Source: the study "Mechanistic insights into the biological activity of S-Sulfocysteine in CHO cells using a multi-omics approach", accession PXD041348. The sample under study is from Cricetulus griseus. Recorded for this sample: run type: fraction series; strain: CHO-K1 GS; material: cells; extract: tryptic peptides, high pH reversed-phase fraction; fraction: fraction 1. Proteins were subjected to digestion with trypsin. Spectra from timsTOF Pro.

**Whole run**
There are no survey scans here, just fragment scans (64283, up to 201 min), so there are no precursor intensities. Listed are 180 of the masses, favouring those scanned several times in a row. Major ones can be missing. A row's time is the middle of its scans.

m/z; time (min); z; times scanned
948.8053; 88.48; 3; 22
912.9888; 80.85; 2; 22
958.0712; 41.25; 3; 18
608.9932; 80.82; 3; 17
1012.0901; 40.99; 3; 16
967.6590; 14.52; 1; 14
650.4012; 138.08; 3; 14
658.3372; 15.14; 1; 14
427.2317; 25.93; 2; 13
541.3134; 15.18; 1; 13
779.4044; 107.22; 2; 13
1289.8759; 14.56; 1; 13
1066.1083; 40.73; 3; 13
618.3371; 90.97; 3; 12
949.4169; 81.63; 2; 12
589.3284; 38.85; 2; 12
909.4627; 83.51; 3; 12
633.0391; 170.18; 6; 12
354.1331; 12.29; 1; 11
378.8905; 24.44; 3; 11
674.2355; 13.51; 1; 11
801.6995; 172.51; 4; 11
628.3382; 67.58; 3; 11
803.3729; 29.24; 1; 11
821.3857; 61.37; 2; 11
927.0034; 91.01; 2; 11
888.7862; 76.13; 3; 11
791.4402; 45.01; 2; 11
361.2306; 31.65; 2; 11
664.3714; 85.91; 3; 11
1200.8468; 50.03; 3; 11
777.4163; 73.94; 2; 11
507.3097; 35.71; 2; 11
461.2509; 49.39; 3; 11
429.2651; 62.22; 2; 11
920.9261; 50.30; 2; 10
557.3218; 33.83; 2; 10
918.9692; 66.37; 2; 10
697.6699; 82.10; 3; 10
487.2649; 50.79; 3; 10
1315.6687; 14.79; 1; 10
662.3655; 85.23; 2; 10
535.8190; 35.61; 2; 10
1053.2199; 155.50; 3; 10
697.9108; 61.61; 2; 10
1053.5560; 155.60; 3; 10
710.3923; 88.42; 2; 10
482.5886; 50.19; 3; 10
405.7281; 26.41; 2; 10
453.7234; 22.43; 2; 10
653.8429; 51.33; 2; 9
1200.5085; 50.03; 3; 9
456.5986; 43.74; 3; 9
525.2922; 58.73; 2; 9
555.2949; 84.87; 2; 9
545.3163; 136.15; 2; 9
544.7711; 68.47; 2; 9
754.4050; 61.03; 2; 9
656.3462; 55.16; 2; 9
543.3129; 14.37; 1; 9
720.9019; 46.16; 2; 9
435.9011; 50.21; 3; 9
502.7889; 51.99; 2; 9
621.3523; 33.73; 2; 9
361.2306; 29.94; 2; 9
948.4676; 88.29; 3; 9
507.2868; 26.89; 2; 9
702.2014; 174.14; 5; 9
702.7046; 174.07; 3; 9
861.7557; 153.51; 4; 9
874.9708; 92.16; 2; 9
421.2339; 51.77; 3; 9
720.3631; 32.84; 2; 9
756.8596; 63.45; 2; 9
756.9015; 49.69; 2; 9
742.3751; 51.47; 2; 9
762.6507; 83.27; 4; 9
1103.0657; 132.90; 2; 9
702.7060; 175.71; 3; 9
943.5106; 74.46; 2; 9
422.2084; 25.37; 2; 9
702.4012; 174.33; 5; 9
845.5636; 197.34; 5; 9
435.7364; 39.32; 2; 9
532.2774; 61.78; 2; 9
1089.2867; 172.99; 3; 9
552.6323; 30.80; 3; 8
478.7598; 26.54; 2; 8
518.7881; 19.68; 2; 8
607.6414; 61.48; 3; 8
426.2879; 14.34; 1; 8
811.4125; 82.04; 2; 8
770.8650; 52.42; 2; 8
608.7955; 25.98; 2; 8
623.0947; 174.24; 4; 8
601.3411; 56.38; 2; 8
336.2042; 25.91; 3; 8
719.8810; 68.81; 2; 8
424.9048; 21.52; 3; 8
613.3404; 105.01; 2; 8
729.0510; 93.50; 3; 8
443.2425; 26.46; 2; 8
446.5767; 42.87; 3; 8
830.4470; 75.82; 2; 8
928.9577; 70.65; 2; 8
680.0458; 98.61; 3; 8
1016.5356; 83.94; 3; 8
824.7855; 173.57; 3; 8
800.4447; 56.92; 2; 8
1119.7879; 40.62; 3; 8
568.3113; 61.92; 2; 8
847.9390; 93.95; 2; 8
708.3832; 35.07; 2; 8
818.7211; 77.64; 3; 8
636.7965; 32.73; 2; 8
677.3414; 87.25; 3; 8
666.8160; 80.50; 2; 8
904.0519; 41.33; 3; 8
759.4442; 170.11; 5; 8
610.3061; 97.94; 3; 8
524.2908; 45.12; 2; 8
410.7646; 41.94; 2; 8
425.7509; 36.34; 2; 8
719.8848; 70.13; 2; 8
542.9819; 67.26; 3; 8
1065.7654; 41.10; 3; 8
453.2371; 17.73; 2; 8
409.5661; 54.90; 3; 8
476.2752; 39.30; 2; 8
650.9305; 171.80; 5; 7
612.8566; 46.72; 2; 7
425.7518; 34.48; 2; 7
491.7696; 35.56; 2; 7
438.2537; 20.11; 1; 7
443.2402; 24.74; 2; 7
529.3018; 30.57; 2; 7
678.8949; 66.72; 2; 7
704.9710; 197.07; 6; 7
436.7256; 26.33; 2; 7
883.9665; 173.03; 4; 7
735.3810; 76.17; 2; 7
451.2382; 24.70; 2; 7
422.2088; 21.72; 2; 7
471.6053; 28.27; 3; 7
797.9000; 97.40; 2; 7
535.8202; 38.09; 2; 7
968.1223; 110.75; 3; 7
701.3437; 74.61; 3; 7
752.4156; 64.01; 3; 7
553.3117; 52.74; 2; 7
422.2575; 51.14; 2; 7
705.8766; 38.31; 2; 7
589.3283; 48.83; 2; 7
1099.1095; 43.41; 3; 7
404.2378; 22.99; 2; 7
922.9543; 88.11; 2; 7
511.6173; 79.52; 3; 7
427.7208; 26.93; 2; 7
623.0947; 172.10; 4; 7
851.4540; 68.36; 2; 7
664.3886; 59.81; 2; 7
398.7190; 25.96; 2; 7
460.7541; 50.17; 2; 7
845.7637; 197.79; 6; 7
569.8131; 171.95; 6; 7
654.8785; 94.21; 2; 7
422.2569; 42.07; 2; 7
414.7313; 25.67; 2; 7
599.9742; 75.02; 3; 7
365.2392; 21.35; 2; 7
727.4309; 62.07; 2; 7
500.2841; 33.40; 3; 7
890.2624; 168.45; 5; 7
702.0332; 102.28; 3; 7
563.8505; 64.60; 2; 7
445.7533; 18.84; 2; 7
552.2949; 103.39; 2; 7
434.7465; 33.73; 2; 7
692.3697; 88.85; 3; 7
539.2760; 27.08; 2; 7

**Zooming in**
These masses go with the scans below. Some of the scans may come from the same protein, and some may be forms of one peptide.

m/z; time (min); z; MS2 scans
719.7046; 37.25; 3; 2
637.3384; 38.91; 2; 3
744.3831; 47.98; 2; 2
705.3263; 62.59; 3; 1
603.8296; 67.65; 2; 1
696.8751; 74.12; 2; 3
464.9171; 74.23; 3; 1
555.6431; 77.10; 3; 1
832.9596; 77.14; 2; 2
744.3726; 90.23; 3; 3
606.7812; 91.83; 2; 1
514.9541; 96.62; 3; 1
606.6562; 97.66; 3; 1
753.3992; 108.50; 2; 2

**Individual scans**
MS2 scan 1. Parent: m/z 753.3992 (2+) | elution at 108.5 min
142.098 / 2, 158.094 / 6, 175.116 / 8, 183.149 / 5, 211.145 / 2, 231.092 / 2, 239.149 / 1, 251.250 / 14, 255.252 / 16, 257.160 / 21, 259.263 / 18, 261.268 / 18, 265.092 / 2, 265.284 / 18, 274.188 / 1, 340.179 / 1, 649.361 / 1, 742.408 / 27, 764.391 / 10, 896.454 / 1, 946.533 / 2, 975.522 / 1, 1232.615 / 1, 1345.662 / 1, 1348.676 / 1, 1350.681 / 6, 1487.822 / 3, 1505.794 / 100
Assignments: y1 = 175.116; y2 = 274.188; y6 = 742.408; b3 = 649.361; b4 = 764.391; b8 = 1232.615; y1-NH3 = 158.094; y2-NH3 = 257.160; parent = 1505.794
Ranked matches:
- [+304.2071]-ALC[+57.0215]DPLEEVR | strong
Source protein: Stalled ribosome sensor GCN1 (Gcn1, A0A8C2LJ24)

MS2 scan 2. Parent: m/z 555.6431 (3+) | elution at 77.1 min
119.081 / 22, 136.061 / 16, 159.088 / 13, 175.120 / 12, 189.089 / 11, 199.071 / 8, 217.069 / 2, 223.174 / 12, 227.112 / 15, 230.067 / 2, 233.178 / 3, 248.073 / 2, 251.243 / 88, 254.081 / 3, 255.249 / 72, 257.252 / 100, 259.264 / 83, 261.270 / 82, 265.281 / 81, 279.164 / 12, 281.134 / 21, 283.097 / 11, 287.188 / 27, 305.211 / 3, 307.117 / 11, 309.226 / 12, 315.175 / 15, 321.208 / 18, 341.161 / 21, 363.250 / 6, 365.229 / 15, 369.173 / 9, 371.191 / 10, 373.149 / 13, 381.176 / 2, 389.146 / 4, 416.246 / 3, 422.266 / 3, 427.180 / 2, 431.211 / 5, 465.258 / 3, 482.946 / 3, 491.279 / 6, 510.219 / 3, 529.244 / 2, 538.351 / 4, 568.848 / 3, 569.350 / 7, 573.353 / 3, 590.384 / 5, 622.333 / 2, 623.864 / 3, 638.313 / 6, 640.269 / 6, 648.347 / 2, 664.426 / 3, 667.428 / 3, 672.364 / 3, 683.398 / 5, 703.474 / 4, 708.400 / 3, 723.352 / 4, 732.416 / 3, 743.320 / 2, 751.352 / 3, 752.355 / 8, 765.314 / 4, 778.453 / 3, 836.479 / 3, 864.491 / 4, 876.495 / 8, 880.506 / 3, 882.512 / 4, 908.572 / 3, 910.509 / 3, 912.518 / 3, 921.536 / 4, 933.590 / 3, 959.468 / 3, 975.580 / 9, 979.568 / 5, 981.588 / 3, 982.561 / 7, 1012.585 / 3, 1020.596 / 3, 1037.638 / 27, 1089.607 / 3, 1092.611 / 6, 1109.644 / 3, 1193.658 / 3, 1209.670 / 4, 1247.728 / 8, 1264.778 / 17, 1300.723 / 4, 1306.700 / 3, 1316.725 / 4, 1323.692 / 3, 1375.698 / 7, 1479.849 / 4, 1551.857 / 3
Assignments: y1 = 175.120; y6 = 1037.638; y7²⁺ = 568.848; y8 = 1264.778; y9²⁺ = 683.398; y11 = 1551.857; y2-NH3 = 590.384; y3-NH3 = 703.474; y6-NH3 = 1020.596; y8-NH3 = 1247.728; y8-H2O²⁺ = 623.864; y10-NH3²⁺ = 732.416
Ranked matches:
- [+42.0106]-AADTQVSETLK[+304.2071]R | strong
Source protein: Stalled ribosome sensor GCN1 (Gcn1, A0A8C2LJ24)

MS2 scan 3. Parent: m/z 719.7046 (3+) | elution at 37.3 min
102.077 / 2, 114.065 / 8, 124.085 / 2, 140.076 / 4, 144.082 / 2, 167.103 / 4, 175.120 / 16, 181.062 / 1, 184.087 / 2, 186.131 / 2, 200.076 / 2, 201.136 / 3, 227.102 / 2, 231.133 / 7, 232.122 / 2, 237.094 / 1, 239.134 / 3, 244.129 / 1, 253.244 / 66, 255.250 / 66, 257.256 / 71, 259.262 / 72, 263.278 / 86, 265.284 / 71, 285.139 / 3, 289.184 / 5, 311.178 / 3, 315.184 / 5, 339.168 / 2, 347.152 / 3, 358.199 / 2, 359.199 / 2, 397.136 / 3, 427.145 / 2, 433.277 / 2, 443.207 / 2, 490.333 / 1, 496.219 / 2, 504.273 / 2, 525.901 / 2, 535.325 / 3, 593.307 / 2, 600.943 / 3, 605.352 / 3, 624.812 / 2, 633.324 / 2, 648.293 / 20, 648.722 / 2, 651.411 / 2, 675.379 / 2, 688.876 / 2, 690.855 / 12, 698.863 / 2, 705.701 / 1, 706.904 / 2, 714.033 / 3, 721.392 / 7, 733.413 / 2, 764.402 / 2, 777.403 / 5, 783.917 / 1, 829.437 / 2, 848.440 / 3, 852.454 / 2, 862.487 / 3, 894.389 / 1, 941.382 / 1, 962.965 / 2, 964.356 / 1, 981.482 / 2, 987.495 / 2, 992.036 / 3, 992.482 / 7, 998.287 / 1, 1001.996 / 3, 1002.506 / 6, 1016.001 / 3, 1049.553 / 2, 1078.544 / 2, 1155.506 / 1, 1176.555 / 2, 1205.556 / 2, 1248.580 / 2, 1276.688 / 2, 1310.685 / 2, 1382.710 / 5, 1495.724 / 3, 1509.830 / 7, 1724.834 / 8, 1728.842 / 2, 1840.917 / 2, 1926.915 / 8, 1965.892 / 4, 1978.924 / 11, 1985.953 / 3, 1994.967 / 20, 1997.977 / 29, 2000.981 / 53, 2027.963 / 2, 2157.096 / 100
Assignments: y1 = 175.120; y5 = 648.293; y9²⁺ = 690.855; y10 = 1495.724; y13 = 1724.834; b1 = 433.277; b3 = 605.352; b5 = 777.403; b6 = 848.440; b9 = 1509.830; parent-NH3³⁺ = 714.033; parent = 2157.096
Ranked matches:
- [+304.2071]-QTAGDANK[+304.2071]DTQEDR | strong
Source protein: 52 kDa Ro protein (Trim21, G3ILU9)

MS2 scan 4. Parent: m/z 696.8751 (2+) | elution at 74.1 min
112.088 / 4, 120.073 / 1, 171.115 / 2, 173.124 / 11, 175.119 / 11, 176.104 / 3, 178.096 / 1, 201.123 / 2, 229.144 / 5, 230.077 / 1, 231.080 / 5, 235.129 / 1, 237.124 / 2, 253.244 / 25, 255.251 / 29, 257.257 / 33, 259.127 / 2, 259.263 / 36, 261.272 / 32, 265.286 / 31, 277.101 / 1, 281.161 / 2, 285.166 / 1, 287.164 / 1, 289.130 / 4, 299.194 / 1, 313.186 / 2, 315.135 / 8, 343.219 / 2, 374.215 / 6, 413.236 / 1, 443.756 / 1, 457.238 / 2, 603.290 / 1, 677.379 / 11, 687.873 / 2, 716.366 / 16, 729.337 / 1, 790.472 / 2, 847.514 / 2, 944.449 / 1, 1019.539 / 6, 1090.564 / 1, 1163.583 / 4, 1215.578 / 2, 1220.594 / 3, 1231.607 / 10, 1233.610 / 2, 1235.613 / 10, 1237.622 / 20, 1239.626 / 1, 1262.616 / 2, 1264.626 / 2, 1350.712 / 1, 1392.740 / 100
Assignments: y1 = 175.119; y4 = 374.215; y7 = 603.290; y8 = 716.366; b4 = 677.379; b5 = 790.472; b8 = 1019.539; b9 = 1090.564; y3-H2O = 285.166; parent-H2O²⁺ = 687.873; parent = 1392.740; R-NH3 immonium = 112.088
Ranked matches:
- [+304.2071]-GSLDLGGDAAGR | moderate
Source protein: Heterogeneous nuclear ribonucleoprotein U (Hnrnpu, A0A8C2MNN1), if the peptide is right

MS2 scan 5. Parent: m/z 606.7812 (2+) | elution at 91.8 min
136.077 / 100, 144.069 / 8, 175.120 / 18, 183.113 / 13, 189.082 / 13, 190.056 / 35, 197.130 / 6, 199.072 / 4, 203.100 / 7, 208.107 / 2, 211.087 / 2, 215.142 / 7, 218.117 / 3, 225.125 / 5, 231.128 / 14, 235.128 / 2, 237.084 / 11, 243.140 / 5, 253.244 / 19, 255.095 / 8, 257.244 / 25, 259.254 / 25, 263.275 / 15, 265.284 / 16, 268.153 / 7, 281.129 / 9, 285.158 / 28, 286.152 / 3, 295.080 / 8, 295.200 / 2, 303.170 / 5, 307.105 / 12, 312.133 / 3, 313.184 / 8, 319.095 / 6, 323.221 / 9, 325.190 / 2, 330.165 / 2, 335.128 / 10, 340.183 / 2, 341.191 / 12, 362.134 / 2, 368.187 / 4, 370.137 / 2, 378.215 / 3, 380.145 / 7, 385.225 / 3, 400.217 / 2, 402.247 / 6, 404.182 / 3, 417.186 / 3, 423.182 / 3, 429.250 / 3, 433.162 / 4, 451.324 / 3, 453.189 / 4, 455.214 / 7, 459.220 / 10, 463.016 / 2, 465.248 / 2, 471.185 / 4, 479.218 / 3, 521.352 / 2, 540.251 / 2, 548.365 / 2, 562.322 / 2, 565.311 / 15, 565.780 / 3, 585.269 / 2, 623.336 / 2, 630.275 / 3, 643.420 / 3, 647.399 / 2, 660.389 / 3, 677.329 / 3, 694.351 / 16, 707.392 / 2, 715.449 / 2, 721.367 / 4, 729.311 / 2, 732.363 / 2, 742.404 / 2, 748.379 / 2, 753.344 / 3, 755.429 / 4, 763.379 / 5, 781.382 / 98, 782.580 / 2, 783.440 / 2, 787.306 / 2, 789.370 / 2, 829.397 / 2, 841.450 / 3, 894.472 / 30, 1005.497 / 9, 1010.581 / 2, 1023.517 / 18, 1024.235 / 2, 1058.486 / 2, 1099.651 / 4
Assignments: y1 = 175.120; y3 = 402.247; y4 = 565.311; y5 = 694.351; y6 = 781.382; y7 = 894.472; y8 = 1023.517; b1 = 190.056; b2 = 319.095; y2-NH3 = 286.152; y3-NH3 = 385.225; y5-NH3 = 677.329; y6-H2O = 763.379; y8-H2O = 1005.497; b4-CH4SO = 455.214; a3 = 404.182; internal-ELS = 330.165; internal-SEY-H2O = 362.134; internal-SEY = 380.145; internal-SEYV = 479.218; Y immonium = 136.077
Ranked matches:
- [+42.0106]-M[+15.9949]ELSEYVQR | very strong
Source protein: COMM domain-containing protein 3 (LOC100754672, A0A3L7I2B0)

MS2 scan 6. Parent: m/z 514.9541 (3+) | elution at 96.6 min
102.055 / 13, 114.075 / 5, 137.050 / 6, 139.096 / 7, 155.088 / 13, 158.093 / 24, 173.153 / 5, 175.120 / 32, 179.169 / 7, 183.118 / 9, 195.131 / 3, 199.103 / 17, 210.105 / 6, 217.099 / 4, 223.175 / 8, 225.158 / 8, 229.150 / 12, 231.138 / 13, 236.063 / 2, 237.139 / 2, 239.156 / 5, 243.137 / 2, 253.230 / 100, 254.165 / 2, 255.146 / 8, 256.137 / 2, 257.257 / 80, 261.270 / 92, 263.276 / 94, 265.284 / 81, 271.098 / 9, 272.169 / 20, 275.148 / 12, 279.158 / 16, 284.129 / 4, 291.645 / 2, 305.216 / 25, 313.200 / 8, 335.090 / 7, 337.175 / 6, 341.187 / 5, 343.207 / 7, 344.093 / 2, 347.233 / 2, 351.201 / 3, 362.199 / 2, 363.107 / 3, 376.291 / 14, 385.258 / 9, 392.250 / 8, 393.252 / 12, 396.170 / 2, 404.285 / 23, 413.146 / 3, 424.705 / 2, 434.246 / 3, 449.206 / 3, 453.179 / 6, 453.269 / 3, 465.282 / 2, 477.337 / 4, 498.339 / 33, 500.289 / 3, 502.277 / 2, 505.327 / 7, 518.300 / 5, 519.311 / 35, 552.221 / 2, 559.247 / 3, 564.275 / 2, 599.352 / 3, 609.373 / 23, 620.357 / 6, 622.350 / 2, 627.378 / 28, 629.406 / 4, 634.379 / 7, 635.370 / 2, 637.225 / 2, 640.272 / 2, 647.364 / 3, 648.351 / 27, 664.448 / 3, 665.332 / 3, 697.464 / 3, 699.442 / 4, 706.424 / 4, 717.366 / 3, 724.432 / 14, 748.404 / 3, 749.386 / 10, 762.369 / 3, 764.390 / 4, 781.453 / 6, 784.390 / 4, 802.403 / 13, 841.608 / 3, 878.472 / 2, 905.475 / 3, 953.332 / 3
Assignments: y1 = 175.120; y2 = 272.169; y3 = 385.258; y4 = 498.339; y5 = 627.378; y6 = 724.432; y7 = 781.453; b1 = 404.285; b2 = 519.311; b3 = 648.351; y1-NH3 = 158.093; y2-NH3 = 255.146; y5-H2O = 609.373; y6-H2O = 706.424; y8-NH3 = 878.472; b5-NH3 = 802.403; a1 = 376.291; a3 = 620.357; internal-PELL = 453.269; E immonium = 102.055; whole tag = 305.216
Ranked matches:
- [+304.2071]-VDENGPELLPR | very strong
Source protein: Stalled ribosome sensor GCN1 (Gcn1, A0A8C2LJ24)

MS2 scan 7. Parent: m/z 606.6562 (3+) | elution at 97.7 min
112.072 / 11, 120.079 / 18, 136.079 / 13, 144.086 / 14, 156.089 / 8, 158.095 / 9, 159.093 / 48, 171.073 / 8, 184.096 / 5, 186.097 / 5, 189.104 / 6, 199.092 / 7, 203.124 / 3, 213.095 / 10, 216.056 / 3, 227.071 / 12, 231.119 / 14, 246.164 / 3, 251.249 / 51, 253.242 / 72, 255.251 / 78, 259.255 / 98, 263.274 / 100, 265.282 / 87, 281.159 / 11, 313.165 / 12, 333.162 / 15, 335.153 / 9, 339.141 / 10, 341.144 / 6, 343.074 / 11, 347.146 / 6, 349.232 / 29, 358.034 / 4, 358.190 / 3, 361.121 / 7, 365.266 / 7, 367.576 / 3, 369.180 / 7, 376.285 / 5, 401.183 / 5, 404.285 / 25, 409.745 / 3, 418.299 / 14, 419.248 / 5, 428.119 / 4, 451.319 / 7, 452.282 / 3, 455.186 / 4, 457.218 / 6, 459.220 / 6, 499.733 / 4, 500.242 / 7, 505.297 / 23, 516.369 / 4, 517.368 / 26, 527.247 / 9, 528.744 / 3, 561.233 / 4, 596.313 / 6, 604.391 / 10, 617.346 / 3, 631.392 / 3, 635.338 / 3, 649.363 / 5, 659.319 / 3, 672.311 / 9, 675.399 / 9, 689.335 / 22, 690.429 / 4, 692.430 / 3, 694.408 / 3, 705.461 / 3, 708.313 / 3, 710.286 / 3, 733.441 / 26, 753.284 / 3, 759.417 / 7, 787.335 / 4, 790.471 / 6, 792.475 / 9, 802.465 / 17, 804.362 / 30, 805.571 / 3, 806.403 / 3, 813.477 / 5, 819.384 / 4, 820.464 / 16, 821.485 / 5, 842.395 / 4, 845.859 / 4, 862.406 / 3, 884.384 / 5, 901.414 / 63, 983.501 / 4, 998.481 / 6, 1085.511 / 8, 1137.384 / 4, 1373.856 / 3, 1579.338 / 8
Assignments: y5 = 689.335; y6 = 804.362; y7 = 901.414; y8 = 998.481; y8²⁺ = 499.733; y9 = 1085.511; b1 = 404.285; b2 = 517.368; b3 = 604.391; b4 = 733.441; b5 = 820.464; y1-NH3 = 158.095; y5-NH3 = 672.311; y6-NH3 = 787.335; y7-NH3 = 884.384; b5-H2O = 802.465; a1 = 376.285; a5 = 792.475; internal-PDQ = 341.144; W immonium = 159.093
Ranked matches:
- [+304.2071]-VISESPPDQWEAR | strong
Source protein: Stalled ribosome sensor GCN1 (Gcn1, A0A8C2LJ24)

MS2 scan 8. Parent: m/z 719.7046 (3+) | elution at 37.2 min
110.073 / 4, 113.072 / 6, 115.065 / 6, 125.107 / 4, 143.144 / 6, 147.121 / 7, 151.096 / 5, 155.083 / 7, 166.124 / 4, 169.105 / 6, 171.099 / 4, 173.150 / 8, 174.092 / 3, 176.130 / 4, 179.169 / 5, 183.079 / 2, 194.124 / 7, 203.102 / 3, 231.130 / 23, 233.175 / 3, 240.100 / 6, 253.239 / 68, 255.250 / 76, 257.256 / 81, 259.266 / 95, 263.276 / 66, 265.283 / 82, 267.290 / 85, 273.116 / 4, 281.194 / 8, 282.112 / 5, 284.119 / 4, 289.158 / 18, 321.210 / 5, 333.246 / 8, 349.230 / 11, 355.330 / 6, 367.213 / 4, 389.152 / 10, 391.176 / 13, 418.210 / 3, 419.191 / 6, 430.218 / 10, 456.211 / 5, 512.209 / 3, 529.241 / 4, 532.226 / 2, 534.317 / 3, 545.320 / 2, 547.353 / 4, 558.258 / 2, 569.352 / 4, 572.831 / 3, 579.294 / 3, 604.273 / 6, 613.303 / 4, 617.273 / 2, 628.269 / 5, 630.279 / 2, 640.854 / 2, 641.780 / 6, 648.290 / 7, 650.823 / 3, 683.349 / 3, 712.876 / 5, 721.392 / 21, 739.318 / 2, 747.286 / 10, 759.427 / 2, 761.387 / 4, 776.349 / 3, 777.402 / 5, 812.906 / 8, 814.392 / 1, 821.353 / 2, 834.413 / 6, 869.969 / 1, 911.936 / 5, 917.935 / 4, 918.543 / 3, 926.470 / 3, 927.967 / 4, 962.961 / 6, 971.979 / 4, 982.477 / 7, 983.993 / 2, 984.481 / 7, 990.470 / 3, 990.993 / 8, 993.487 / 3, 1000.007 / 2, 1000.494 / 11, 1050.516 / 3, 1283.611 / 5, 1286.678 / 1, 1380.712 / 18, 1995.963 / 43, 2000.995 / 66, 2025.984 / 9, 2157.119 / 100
Assignments: y3 = 419.191; y5 = 648.290; y9 = 1380.712; b2 = 534.317; b5 = 777.402; b11²⁺ = 869.969; y2-NH3 = 273.116; y4-H2O = 529.241; y5-H2O = 630.279
Ranked matches:
- [+304.2071]-QTAGDANK[+304.2071]DTQEDR | strong
Source protein: 52 kDa Ro protein (Trim21, G3ILU9)

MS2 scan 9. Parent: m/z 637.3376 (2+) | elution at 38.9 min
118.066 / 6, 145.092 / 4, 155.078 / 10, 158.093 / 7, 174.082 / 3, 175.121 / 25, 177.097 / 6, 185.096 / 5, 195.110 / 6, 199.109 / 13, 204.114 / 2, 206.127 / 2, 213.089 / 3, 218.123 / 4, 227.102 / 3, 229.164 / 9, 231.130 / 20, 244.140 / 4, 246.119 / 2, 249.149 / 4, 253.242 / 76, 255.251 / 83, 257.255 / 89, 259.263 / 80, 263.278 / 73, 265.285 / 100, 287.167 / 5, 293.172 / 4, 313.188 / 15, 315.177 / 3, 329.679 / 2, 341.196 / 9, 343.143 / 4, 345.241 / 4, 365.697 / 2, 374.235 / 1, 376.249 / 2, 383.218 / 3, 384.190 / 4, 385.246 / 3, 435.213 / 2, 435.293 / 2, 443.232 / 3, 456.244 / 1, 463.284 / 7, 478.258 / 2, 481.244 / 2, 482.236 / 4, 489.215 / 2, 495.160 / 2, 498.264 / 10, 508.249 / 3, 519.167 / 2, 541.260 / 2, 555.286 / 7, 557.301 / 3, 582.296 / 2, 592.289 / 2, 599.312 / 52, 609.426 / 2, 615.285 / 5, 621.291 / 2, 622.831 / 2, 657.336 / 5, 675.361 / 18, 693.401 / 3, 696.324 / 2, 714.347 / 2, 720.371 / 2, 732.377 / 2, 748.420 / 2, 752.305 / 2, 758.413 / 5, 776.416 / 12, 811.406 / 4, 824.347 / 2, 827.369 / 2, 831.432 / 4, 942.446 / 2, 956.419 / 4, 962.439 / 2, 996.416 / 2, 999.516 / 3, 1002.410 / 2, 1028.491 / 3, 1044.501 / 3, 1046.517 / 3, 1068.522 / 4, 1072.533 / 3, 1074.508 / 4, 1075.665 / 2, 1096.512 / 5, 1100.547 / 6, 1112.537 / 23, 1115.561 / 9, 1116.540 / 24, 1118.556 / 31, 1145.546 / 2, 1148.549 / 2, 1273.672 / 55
Assignments: y1 = 175.121; y4 = 498.264; y5 = 599.312; y6 = 714.347; y7 = 811.406; b1 = 376.249; b2 = 463.284; b4 = 675.361; b5 = 776.416; y1-NH3 = 158.093; y3-NH3 = 384.190; y4-NH3 = 481.244; y5-NH3 = 582.296; y6-H2O = 696.324; b5-H2O = 758.413; a2 = 435.293; a5 = 748.420; parent = 1273.672
Ranked matches:
- [+304.2071]-ASPDTPPER | strong
Source protein: Stalled ribosome sensor GCN1 (Gcn1, A0A8C2LJ24)

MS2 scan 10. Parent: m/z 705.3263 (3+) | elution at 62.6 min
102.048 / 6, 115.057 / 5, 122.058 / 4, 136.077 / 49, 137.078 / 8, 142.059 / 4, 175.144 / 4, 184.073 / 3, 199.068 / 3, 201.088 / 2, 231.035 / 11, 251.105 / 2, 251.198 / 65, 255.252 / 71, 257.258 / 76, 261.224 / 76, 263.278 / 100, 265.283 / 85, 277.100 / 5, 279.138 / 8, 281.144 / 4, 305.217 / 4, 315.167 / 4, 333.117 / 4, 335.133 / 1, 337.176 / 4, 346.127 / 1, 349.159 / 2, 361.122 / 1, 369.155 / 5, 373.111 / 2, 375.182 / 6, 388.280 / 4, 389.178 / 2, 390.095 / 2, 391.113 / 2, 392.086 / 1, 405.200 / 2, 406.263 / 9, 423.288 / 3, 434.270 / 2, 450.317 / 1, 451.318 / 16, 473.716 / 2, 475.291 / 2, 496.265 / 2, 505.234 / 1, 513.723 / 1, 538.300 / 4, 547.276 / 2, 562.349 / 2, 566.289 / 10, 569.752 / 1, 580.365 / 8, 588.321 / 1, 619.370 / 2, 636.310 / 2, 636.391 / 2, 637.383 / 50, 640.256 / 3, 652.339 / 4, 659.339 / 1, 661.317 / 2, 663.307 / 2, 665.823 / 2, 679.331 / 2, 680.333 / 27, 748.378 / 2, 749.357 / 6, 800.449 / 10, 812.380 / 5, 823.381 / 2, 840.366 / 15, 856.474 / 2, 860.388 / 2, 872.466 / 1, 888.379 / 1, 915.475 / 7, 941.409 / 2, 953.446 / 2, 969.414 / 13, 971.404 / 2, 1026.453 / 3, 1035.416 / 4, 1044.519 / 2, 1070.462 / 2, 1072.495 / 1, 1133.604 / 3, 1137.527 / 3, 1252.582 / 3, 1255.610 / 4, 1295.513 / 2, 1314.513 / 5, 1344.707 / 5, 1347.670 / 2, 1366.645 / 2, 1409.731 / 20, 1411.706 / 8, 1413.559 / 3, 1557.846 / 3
Assignments: y1 = 451.318; y2 = 580.365; y3 = 637.383; y4 = 800.449; y5 = 915.475; y6 = 1044.519; b1 = 406.263; b2 = 566.289; b3 = 680.333; b4 = 840.366; b5 = 969.414; b6 = 1070.462; b8 = 1314.513; y2-H2O = 562.349; y3-H2O = 619.370; b3-NH3 = 663.307; a2 = 538.300; a3 = 652.339; a5 = 941.409; internal-TED = 346.127; Y immonium = 136.077; whole tag = 305.217
Ranked matches:
- [+304.2071]-TC[+57.0215]NC[+57.0215]ETEDYGEK[+304.2071] | very strong
Source protein: Heterogeneous nuclear ribonucleoprotein U (Hnrnpu, A0A8C2MNN1)

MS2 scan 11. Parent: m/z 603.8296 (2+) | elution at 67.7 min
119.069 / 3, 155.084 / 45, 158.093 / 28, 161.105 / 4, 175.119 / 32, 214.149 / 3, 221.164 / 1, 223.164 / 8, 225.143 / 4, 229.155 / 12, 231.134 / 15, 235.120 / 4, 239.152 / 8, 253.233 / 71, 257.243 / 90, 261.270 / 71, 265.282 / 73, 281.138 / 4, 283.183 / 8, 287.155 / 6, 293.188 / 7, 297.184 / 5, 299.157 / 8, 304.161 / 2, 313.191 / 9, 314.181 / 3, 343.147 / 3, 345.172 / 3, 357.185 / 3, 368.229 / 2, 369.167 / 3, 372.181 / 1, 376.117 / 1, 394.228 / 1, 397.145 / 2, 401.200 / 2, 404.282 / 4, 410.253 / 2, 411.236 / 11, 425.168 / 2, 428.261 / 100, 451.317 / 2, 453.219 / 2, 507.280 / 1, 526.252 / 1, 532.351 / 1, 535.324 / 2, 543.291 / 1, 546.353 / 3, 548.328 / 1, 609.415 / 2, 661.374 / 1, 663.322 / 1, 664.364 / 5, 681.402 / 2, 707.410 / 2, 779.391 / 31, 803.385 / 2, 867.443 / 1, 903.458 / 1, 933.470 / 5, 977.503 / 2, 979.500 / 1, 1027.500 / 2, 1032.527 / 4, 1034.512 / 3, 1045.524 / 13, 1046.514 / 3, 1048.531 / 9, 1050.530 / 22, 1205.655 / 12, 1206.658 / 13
Assignments: y1 = 175.119; y4 = 428.261; y5 = 543.291; b1 = 404.282; b2 = 535.324; b3 = 664.364; b4 = 779.391; b6 = 933.470; b7 = 1032.527; y1-NH3 = 158.093; y3-NH3 = 314.181; y4-H2O = 410.253; y4-NH3 = 411.236; internal-MED = 376.117
Ranked matches:
- [+304.2071]-VMEDPGVR | very strong
Source protein: Stalled ribosome sensor GCN1 (Gcn1, A0A8C2LJ24)

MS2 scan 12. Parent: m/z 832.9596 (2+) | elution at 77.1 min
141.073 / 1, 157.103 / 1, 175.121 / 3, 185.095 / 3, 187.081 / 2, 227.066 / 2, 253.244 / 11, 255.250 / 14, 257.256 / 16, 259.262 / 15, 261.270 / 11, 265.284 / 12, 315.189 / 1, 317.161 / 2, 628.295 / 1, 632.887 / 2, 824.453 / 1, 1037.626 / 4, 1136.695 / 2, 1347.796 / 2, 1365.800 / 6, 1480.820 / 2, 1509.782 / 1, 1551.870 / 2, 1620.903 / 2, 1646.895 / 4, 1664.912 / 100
Same neutral mass as scan 2, in a different charge state and at about the same time. Shared peaks include that scan's y1, y6 and y11.
Assignments: y1 = 175.121; y6 = 1037.626; y7 = 1136.695; y8²⁺ = 632.887; y9 = 1365.800; y10 = 1480.820; y11 = 1551.870; b2 = 185.095; b6 = 628.295; y9-H2O = 1347.796; parent-NH3²⁺ = 824.453; parent = 1664.912
Ranked matches:
- [+42.0106]-AADTQVSETLK[+304.2071]R | strong
Source protein: Stalled ribosome sensor GCN1 (Gcn1, A0A8C2LJ24)

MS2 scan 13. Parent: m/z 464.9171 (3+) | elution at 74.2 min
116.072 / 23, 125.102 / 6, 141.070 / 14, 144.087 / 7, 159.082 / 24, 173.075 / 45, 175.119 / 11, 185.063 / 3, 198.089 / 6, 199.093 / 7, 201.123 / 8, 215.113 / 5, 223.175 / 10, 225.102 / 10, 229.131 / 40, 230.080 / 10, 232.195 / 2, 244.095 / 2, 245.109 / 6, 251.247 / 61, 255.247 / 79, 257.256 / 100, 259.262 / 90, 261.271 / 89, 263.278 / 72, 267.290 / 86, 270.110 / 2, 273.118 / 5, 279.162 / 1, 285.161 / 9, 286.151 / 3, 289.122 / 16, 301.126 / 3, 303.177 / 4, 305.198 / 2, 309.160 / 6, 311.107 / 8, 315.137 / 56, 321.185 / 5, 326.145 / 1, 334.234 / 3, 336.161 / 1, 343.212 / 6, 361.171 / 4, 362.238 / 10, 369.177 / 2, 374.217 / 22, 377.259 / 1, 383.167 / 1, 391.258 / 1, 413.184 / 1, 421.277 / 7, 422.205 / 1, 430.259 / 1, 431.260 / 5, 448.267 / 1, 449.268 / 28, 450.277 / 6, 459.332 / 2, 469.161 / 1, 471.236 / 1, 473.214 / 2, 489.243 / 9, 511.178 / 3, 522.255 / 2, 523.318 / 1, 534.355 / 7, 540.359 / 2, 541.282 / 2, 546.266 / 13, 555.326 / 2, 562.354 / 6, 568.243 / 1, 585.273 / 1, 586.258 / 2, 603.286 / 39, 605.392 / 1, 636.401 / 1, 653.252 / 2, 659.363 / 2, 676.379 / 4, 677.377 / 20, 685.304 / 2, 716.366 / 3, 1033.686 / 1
Assignments: y1 = 175.119; y3 = 303.177; y4 = 374.217; y5 = 489.243; y6 = 546.266; y7 = 603.286; y8 = 716.366; b1 = 362.238; b2 = 449.268; b3 = 562.354; b4 = 677.377; y2-NH3 = 215.113; y3-NH3 = 286.151; y5-H2O = 471.236; y7-H2O = 585.273; y7-NH3 = 586.258; b2-H2O = 431.260; b4-H2O = 659.363; a2 = 421.277; a3 = 534.355
Ranked matches:
- [+304.2071]-GSLDLGGDAAGR | very strong
Source protein: Heterogeneous nuclear ribonucleoprotein U (Hnrnpu, A0A8C2MNN1)

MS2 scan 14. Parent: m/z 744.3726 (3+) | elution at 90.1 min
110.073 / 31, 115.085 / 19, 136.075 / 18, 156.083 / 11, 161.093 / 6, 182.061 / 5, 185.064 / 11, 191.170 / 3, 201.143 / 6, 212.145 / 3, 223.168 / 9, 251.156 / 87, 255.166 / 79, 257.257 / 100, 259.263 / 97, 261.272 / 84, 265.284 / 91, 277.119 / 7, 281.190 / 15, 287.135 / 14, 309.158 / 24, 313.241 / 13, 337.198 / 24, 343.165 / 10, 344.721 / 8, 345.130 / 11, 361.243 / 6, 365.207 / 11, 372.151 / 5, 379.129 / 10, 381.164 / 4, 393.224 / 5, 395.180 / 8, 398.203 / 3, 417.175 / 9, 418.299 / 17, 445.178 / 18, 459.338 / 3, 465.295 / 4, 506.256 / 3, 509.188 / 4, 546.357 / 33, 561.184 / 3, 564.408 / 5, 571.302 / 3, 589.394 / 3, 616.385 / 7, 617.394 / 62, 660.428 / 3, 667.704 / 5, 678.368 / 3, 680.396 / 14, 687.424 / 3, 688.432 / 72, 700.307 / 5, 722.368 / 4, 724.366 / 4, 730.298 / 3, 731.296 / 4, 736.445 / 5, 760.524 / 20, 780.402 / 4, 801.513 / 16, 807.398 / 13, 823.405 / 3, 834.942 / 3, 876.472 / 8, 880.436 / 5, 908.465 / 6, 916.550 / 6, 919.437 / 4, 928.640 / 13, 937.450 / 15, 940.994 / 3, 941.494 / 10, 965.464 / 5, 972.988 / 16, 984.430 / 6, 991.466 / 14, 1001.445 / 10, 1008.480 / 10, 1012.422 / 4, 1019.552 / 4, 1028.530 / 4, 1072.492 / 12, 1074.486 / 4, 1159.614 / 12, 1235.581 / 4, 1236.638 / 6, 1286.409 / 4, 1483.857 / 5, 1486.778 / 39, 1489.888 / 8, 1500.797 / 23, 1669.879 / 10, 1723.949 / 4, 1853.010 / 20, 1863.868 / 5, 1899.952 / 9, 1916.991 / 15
Assignments: y3 = 287.135; y7 = 731.296; y10 = 1001.445; y11 = 1072.492; b1 = 418.299; b2 = 546.357; b3 = 617.394; b4 = 688.432; b5 = 801.513; b6 = 916.550; b8 = 1159.614; b12 = 1500.797; b14²⁺ = 834.942; b15²⁺ = 908.465; b16²⁺ = 972.988; y8-CH4SO = 823.405; y10-CH4SO = 937.450; y10-NH3 = 984.430; y11-CH4SO = 1008.480; a3 = 589.394; internal-NEAG = 372.151
Ranked matches:
- [+304.2071]-LQAALDNEAGGRPAM[+15.9949]EPGN | very strong
Source protein: Heterogeneous nuclear ribonucleoprotein U (Hnrnpu, A0A8C2MNN1)

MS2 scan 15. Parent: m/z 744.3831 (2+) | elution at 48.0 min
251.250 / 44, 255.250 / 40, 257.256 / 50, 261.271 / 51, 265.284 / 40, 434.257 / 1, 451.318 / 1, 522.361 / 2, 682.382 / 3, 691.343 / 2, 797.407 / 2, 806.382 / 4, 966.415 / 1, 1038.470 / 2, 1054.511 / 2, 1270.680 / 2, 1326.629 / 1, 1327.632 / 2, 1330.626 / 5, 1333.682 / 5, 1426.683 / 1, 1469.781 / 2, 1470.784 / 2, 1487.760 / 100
Assignments: y1 = 451.318; y2 = 522.361; y3 = 682.382; y4 = 797.407; y7 = 1054.511; b1 = 434.257; b5 = 806.382; b6 = 966.415; parent = 1487.760
Ranked matches:
- [+304.2071]-EAADDC[+57.0215]AK[+304.2071] | strong
Source protein: Stalled ribosome sensor GCN1 (Gcn1, A0A8C2LJ24)

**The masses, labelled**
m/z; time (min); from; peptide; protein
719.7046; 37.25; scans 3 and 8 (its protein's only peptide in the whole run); [+304.2071]-QTAGDANK[+304.2071]DTQEDR; Trim21 (rests on one peptide)
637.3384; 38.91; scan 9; [+304.2071]-ASPDTPPER; Gcn1
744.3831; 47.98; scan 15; [+304.2071]-EAADDC[+57.0215]AK[+304.2071]; Gcn1
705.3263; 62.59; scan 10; [+304.2071]-TC[+57.0215]NC[+57.0215]ETEDYGEK[+304.2071]; Hnrnpu
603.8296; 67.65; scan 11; [+304.2071]-VMEDPGVR; Gcn1
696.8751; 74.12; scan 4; [+304.2071]-GSLDLGGDAAGR (uncertain); Hnrnpu, if the peptide is right
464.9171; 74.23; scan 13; [+304.2071]-GSLDLGGDAAGR; Hnrnpu
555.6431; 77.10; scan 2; [+42.0106]-AADTQVSETLK[+304.2071]R; Gcn1
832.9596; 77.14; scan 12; [+42.0106]-AADTQVSETLK[+304.2071]R; Gcn1
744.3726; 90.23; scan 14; [+304.2071]-LQAALDNEAGGRPAM[+15.9949]EPGN; Hnrnpu
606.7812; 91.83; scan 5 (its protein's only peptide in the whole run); [+42.0106]-M[+15.9949]ELSEYVQR; COMM domain-containing protein 3 (A0A3L7I2B0) (rests on one peptide)
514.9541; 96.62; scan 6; [+304.2071]-VDENGPELLPR; Gcn1
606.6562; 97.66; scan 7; [+304.2071]-VISESPPDQWEAR; Gcn1
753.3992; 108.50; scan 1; [+304.2071]-ALC[+57.0215]DPLEEVR; Gcn1

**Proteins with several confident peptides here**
- Scans 1, 2, 6, 7, 9, 11, 12 and 15: 7 peptides of Stalled ribosome sensor GCN1 (Gcn1, A0A8C2LJ24). These scans cover residues 2-13, 1019-1038, 1223-1235, 1478-1485, 2014-2023 and 2395-2402 of its 2672 residues.
- Scans 10, 13 and 14: 3 peptides of Heterogeneous nuclear ribonucleoprotein U (Hnrnpu, A0A8C2MNN1). These scans cover residues 38-68 and 362-373 of its 798 residues. Scan 4 may belong here too.